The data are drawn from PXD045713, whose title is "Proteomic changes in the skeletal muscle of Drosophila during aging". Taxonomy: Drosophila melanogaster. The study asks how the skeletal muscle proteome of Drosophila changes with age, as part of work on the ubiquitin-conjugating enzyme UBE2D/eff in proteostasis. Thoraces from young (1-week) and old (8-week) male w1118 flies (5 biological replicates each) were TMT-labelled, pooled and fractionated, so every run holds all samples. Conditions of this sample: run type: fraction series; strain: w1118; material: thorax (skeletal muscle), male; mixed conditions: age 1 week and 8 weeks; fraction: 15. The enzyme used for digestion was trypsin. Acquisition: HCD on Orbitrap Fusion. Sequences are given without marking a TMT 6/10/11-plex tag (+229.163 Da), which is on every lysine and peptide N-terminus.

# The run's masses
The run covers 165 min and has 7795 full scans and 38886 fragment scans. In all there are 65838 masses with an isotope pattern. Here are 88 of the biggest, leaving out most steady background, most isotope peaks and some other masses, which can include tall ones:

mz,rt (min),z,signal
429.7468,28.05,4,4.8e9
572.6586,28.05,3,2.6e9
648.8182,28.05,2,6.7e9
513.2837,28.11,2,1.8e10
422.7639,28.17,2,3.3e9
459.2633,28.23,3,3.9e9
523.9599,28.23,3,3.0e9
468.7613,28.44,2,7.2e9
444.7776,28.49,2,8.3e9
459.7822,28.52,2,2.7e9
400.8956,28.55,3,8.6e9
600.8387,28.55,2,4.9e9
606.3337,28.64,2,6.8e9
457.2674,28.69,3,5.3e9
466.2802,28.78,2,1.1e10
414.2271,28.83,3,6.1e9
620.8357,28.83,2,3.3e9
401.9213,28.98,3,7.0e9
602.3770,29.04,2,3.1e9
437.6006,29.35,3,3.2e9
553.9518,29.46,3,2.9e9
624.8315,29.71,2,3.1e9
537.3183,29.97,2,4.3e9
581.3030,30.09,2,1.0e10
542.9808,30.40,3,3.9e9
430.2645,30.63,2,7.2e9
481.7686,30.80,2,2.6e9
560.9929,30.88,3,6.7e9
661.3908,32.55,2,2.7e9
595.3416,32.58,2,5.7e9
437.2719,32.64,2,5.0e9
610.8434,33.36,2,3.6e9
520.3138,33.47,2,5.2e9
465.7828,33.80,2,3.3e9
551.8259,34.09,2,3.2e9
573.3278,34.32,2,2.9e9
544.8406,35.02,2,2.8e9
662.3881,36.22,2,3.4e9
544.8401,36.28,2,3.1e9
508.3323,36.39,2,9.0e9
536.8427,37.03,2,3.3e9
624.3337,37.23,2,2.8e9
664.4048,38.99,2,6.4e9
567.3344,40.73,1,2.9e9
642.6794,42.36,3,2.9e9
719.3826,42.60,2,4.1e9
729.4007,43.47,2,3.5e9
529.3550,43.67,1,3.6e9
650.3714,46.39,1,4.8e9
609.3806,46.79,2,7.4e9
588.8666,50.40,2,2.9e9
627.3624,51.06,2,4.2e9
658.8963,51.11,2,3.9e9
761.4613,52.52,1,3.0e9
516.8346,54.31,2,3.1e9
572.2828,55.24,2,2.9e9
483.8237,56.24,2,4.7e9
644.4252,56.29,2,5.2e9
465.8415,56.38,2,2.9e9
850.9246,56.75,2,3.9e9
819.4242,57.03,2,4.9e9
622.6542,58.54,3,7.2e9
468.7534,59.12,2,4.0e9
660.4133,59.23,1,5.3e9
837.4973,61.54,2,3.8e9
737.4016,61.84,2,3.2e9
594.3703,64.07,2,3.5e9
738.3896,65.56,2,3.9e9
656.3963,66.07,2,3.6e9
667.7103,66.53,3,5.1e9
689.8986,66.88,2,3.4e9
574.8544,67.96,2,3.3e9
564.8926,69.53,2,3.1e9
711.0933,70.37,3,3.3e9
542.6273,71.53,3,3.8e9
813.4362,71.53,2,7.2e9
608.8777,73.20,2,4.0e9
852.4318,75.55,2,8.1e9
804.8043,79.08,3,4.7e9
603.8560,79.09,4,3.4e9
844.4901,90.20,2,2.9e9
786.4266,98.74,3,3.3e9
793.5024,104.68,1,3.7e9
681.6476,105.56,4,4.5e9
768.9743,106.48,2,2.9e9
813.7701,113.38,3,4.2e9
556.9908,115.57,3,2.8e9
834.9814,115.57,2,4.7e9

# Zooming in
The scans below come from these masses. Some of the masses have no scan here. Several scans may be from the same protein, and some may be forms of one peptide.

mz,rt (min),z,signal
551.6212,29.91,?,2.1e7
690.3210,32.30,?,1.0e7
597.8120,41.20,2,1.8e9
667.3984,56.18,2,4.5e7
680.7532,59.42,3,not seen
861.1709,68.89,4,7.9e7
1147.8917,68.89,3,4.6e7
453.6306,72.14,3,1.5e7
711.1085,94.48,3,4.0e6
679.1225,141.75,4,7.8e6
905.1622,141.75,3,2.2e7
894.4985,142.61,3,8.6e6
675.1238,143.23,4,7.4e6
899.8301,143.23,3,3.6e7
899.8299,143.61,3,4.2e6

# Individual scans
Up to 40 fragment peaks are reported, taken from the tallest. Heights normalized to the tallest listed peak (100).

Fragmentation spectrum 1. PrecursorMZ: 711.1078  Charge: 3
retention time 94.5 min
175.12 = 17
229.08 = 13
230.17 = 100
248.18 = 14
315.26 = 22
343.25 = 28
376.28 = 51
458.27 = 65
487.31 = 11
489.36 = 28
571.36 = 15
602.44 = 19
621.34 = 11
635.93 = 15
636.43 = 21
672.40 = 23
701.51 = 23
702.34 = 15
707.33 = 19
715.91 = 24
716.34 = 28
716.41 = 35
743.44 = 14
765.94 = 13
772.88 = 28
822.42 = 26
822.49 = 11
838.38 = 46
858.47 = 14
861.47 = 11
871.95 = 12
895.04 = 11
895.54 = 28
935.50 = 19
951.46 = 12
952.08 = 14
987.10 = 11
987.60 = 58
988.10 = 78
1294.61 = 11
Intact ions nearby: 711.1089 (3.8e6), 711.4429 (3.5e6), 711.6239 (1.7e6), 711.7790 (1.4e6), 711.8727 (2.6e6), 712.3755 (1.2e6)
Call: ISGWTSPKDVILK 99%
What each peak is:
whole tag 230.17
a1+ 315.26
b1+ 343.25
y1+ 376.28
b3+ 487.31
y2+ 489.36
y3+ 602.44
y7++ 635.93
y7++ isotope 636.43
y4+ 701.51
b9++ 715.91
b9++ isotope 716.41
b6+ 861.47
y12++ 895.04

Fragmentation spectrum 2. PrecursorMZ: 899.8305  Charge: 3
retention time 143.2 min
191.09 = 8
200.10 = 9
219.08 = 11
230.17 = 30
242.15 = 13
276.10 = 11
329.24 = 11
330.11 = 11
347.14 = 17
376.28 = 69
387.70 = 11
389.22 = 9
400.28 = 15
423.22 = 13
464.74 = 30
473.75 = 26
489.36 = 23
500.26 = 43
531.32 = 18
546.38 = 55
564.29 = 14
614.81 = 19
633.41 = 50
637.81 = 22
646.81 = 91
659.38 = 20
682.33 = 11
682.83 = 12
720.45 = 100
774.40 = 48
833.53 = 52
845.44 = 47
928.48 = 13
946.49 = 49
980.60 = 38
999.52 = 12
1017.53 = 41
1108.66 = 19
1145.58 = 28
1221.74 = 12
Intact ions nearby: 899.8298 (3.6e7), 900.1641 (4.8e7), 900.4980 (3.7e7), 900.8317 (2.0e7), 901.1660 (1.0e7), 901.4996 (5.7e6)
Call: VAMQDATAQM(ox)ALLQFISSGLK 99%
What each peak is:
int(M(ox)A-CO) 191.09
int(AQ) 200.10
int(M(ox)A) 219.08
whole tag 230.17
int(LQ) 242.15
int(QM(ox)) 276.10
b1+ 329.24
int(AQM(ox)) 347.14
y1+ 376.28
int(LQF) 389.22
b2+ 400.28
y2+ 489.36
b3+ 531.32
y3+ 546.38
y4+ 633.41
b4+ 659.38
y5+ 720.45
b5+ 774.40
y6+ 833.53
b6+ 845.44
b7-H2O+ 928.48
b7+ 946.49
y7+ 980.60
b8-H2O+ 999.52
b8+ 1017.53
y8+ 1108.66
b9+ 1145.58
y9+ 1221.74

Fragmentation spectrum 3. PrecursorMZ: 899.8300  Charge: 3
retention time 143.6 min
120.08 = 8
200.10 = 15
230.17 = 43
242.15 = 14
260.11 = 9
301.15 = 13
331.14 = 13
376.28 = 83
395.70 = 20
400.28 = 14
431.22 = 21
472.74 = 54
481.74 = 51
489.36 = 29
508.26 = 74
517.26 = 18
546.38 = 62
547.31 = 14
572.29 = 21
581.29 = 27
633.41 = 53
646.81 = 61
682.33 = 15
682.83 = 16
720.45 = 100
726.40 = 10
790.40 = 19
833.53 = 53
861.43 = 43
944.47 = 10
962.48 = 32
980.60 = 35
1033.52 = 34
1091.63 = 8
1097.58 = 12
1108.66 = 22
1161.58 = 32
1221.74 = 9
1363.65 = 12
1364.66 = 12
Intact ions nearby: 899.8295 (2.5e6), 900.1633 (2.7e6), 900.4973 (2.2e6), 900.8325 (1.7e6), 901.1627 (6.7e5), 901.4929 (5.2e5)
The same precursor as scan 2 and at about the same time. A modification may sit on another residue here, which would move the fragments between the two sites. Recurring here: that scan's y2+, y3+, y4+, y5+, y6+, y7+, y8+ and y9+.
Call: VAM(ox)QDATAQMALLQFISSGLK 99%
What each peak is:
imm. F 120.08
int(AQ) 200.10
whole tag 230.17
int(LQ) 242.15
int(QM) 260.11
int(TAQ) 301.15
int(AQM) 331.14
y1+ 376.28
b2+ 400.28
y2+ 489.36
y3+ 546.38
b3+ 547.31
y4+ 633.41
y5+ 720.45
b5-CH4SO+ 726.40
b5+ 790.40
y6+ 833.53
b6+ 861.43
b7-H2O+ 944.47
b7+ 962.48
y7+ 980.60
b8+ 1033.52
y8-NH3+ 1091.63
b9-CH4SO+ 1097.58
y8+ 1108.66
b9+ 1161.58
y9+ 1221.74
b11+ 1363.65
b11+ isotope 1364.66

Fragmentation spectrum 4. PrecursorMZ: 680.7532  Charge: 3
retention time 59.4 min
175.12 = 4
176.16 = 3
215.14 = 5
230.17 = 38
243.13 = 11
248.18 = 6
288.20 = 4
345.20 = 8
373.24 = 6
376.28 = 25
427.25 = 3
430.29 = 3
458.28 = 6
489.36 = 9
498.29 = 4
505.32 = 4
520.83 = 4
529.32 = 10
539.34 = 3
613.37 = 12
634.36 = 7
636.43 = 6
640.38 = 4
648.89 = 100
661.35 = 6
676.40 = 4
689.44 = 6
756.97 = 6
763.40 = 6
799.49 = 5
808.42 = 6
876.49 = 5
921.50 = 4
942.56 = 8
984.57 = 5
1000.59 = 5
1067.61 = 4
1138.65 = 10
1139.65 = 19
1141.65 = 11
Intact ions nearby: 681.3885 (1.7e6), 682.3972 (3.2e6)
Call: DLAPGKPVDAEIK 90%
What each peak is:
whole tag 230.17
b1+ 345.20
y1+ 376.28
a2+ 430.29
b2+ 458.28
y2+ 489.36
b6++ 520.83
b3+ 529.32
b9++ 676.40
y4+ 689.44
y7+ 1000.59

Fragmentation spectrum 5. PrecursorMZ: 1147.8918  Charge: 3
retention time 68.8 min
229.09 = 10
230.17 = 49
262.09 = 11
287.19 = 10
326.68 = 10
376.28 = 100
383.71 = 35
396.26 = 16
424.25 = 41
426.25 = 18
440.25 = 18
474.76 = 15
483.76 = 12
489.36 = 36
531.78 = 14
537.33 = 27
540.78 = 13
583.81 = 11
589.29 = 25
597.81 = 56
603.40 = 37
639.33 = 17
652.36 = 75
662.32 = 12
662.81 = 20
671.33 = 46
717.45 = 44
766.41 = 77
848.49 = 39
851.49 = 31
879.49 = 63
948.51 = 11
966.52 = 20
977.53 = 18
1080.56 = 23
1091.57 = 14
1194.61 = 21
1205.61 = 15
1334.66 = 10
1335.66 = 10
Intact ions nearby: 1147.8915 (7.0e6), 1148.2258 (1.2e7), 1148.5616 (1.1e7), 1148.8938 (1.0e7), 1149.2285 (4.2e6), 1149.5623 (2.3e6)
Call: GHLDNISNNM(ox)FIGATNYENNEMNNIK 99%
What each peak is:
int(NN) 229.09
whole tag 230.17
int(NM(ox)) 262.09
b1+ 287.19
b4++ 326.68
y1+ 376.28
b5++ 383.71
a2+ 396.26
b2+ 424.25
b6++ 440.25
b7-H2O++ 474.76
b7++ 483.76
y2+ 489.36
b8-H2O++ 531.78
b3+ 537.33
b8++ 540.78
b9-NH3++ 589.29
b9++ 597.81
y3+ 603.40
b4+ 652.36
b10-H2O++ 662.32
b10-NH3++ 662.81
b10++ 671.33
y4+ 717.45
b5+ 766.41
y5+ 848.49
a6+ 851.49
b6+ 879.49
b7-H2O+ 948.51
b7+ 966.52
y6+ 977.53
b8+ 1080.56
y7+ 1091.57
b9+ 1194.61
y8+ 1205.61
y9+ 1334.66
y9+ isotope 1335.66

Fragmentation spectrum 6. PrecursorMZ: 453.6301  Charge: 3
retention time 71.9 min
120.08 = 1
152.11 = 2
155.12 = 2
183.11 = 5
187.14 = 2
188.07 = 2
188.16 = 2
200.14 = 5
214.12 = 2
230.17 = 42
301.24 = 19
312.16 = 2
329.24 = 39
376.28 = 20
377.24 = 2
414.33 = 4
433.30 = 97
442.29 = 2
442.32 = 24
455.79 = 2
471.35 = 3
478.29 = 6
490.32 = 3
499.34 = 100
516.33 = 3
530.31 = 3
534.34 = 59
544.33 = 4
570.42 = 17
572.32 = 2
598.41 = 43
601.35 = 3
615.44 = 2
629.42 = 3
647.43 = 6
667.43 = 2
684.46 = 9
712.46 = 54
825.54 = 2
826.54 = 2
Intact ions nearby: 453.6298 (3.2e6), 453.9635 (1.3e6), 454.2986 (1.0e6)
Call: VIGVNLTGK 99%
What each peak is:
int(VN) 214.12
whole tag 230.17
a1+ 301.24
b1+ 329.24
y1+ 376.28
a2+ 414.33
y2+ 433.30
b2+ 442.32
a3+ 471.35
b3+ 499.34
y3-H2O+ 516.33
y3+ 534.34
a4+ 570.42
b4+ 598.41
y4-H2O+ 629.42
y4+ 647.43
a5+ 684.46
b5+ 712.46
b6+ 825.54

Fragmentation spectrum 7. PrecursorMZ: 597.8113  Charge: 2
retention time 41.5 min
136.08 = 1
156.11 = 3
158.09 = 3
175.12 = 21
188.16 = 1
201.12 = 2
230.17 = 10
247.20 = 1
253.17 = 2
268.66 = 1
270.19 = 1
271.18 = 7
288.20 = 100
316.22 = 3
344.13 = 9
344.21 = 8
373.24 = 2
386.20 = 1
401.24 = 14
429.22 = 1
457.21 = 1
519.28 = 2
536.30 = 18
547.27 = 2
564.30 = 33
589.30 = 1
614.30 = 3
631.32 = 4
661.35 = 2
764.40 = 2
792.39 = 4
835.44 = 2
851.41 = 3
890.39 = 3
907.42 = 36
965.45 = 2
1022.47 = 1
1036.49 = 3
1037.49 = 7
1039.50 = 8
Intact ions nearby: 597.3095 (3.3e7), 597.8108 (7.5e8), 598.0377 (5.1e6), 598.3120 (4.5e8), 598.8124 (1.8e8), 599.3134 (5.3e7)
Call: NGYPMDIR 99%
What each peak is:
imm. Y 136.08
y1-NH3+ 158.09
y1+ 175.12
whole tag 230.17
y2-H2O+ 270.19
y2-NH3+ 271.18
y2+ 288.20
a1+ 316.22
int(PMD) 344.13
b1+ 344.21
a2+ 373.24
y3-NH3+ 386.20
b2+ 401.24
int(PMDI) 457.21
a3+ 536.30
b3-NH3+ 547.27
b3+ 564.30
prec-NH3++ 589.30
y5-NH3+ 614.30
y5+ 631.32
b4+ 661.35
a5+ 764.40
b5+ 792.39
y7+ 851.41
b6-NH3+ 890.39
b6+ 907.42

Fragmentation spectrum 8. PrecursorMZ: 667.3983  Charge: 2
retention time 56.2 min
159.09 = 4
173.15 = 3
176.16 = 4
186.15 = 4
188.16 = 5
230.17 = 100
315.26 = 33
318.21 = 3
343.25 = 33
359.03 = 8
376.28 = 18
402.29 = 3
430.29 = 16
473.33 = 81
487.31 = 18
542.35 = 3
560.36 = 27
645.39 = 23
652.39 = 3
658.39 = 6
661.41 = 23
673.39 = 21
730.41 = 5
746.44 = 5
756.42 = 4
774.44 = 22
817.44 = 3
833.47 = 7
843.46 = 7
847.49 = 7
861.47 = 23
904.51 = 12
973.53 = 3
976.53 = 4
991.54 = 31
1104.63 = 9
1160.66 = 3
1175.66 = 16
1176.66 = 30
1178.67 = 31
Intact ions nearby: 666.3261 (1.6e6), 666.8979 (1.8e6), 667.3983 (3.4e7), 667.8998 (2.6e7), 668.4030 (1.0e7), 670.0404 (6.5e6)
Compared with scan 1, the neutral mass is about 797.52 Da lighter. Recurring here: scan 1's b1+, b3+, b6+ and y1+.
Call: ISGWTSPK 99%
What each peak is:
imm. W 159.09
whole tag 230.17
a1+ 315.26
b1+ 343.25
y1+ 376.28
a2+ 402.29
b2+ 430.29
y2+ 473.33
b3+ 487.31
y3-H2O+ 542.35
y3+ 560.36
a4+ 645.39
prec-H2O++ 658.39
y4+ 661.41
b4+ 673.39
a5+ 746.44
b5-H2O+ 756.42
b5+ 774.44
a6+ 833.47
b6-H2O+ 843.46
y5+ 847.49
b6+ 861.47
y6+ 904.51
y7-H2O+ 973.53
y7+ 991.54

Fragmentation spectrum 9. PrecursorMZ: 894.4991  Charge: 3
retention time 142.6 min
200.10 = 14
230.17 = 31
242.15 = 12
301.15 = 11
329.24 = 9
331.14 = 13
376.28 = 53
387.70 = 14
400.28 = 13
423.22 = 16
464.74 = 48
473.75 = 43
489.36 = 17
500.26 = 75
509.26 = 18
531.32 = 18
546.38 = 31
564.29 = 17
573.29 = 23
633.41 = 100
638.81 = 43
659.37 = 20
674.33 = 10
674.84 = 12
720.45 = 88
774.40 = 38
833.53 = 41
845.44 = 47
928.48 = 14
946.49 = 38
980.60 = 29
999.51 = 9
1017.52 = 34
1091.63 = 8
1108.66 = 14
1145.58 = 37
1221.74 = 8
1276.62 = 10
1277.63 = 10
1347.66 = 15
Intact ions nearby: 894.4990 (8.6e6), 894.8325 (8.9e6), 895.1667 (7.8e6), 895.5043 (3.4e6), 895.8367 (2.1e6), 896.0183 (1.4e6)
Relative to scan 3, this peptide measures about 15.99 Da lighter. The peaks in common include that scan's y2+, y3+, y4+, y5+, y6+, y7+, y8+ and y9+. Moved by the same mass: scan 3's b3+ to 531.32, b5+ to 774.40, b6+ to 845.44, b7+ to 946.49, b8+ to 1017.52.
Call: VAMQDATAQMALLQFISSGLK 99%
What each peak is:
int(AQ) 200.10
whole tag 230.17
int(LQ) 242.15
int(TAQ) 301.15
b1+ 329.24
int(AMQ) 331.14
y1+ 376.28
b2+ 400.28
y2+ 489.36
b3+ 531.32
y3+ 546.38
y4+ 633.41
b4+ 659.37
y5+ 720.45
b5+ 774.40
y6+ 833.53
b6+ 845.44
b7-H2O+ 928.48
b7+ 946.49
y7+ 980.60
b8-H2O+ 999.51
b8+ 1017.52
y8-NH3+ 1091.63
y8+ 1108.66
b9+ 1145.58
y9+ 1221.74
b10+ 1276.62
b10+ isotope 1277.63
b11+ 1347.66

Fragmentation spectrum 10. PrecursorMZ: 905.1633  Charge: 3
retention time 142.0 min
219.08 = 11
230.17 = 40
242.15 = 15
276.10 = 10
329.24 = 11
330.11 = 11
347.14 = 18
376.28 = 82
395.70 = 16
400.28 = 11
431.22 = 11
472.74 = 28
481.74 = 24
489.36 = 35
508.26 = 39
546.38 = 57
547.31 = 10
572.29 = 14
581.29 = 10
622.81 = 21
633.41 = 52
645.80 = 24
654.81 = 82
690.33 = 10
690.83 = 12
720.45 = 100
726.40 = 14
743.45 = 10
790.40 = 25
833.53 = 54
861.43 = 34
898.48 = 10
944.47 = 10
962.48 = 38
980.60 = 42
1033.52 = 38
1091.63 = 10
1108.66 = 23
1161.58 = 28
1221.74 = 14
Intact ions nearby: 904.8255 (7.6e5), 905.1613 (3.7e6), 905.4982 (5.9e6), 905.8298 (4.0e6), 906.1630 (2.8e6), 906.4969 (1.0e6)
Against scan 2, the neutral mass is about 16.00 Da heavier. Recurring here: that scan's y2+, y3+, y4+, y5+, y6+, y7+, y8+ and y9+. Moved by the same mass: that scan's b3+ to 547.31, b5+ to 790.40, b6+ to 861.43, b7+ to 962.48, b8+ to 1033.52.
Call: VAM(ox)QDATAQM(ox)ALLQFISSGLK 99%
What each peak is:
int(AM(ox)) 219.08
whole tag 230.17
int(LQ) 242.15
int(M(ox)Q) 276.10
b1+ 329.24
int(AM(ox)Q) 347.14
y1+ 376.28
b2+ 400.28
y2+ 489.36
y3+ 546.38
b3+ 547.31
y4+ 633.41
y5+ 720.45
b5-CH4SO+ 726.40
b5+ 790.40
y6+ 833.53
b6+ 861.43
b7-CH4SO+ 898.48
b7-H2O+ 944.47
b7+ 962.48
y7+ 980.60
b8+ 1033.52
y8-NH3+ 1091.63
y8+ 1108.66
b9+ 1161.58
y9+ 1221.74

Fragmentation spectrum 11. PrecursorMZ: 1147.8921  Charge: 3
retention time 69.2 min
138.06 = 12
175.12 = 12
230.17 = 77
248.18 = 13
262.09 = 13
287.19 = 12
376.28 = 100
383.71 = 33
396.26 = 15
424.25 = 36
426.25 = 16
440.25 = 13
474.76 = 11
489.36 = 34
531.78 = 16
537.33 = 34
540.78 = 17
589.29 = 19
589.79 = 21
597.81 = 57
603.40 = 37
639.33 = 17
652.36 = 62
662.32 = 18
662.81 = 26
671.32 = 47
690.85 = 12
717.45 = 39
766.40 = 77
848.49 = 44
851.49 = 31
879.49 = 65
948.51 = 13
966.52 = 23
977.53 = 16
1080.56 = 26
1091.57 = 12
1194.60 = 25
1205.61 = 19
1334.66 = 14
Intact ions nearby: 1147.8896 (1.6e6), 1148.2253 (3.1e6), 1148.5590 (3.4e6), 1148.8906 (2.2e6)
The same precursor as scan 5 and at about the same time. Shared peaks include scan 5's y2+, y3+, y4+, y5+, y6+, y7+, y8+ and y9+.
Call: GHLDNISNNM(ox)FIGATNYENNEMNNIK 99%
What each peak is:
whole tag 230.17
int(NM(ox)) 262.09
b1+ 287.19
y1+ 376.28
b5++ 383.71
a2+ 396.26
b2+ 424.25
b6++ 440.25
b7-H2O++ 474.76
y2+ 489.36
b8-H2O++ 531.78
b3+ 537.33
b8++ 540.78
b9-NH3++ 589.29
b9-NH3++ isotope 589.79
b9++ 597.81
y3+ 603.40
b4+ 652.36
b10-H2O++ 662.32
b10-NH3++ 662.81
b10++ 671.32
y4+ 717.45
b5+ 766.40
y5+ 848.49
a6+ 851.49
b6+ 879.49
b7-H2O+ 948.51
b7+ 966.52
y6+ 977.53
b8+ 1080.56
y7+ 1091.57
b9+ 1194.60
y8+ 1205.61
y9+ 1334.66

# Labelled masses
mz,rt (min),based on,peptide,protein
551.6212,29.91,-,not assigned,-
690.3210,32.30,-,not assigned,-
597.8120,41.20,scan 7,NGYPMDIR,mAcon1
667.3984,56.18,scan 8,ISGWTSPK,mAcon1
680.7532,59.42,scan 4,DLAPGKPVDAEIK,a variant or close relative of mAcon1
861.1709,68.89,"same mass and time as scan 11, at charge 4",GHLDNISNNM(ox)FIGATNYENNEMNNIK,mAcon1
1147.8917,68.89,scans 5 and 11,GHLDNISNNM(ox)FIGATNYENNEMNNIK,mAcon1
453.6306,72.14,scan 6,VIGVNLTGK,mAcon1
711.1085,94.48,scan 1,ISGWTSPKDVILK,mAcon1
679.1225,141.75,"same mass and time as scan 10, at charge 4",VAM(ox)QDATAQM(ox)ALLQFISSGLK,mAcon1
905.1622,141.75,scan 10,VAM(ox)QDATAQM(ox)ALLQFISSGLK,mAcon1
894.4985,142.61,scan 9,VAMQDATAQMALLQFISSGLK,mAcon1
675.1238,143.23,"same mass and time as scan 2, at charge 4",VAMQDATAQM(ox)ALLQFISSGLK,mAcon1
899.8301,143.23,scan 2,VAMQDATAQM(ox)ALLQFISSGLK,mAcon1
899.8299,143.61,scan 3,VAM(ox)QDATAQMALLQFISSGLK,mAcon1

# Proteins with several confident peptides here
- Scans 1, 2, 3, 4, 5, 6, 7, 8, 9, 10 and 11: 7 peptides of Aconitate hydratase, mitochondrial (mAcon1, Q9VIE8) or of its close relatives.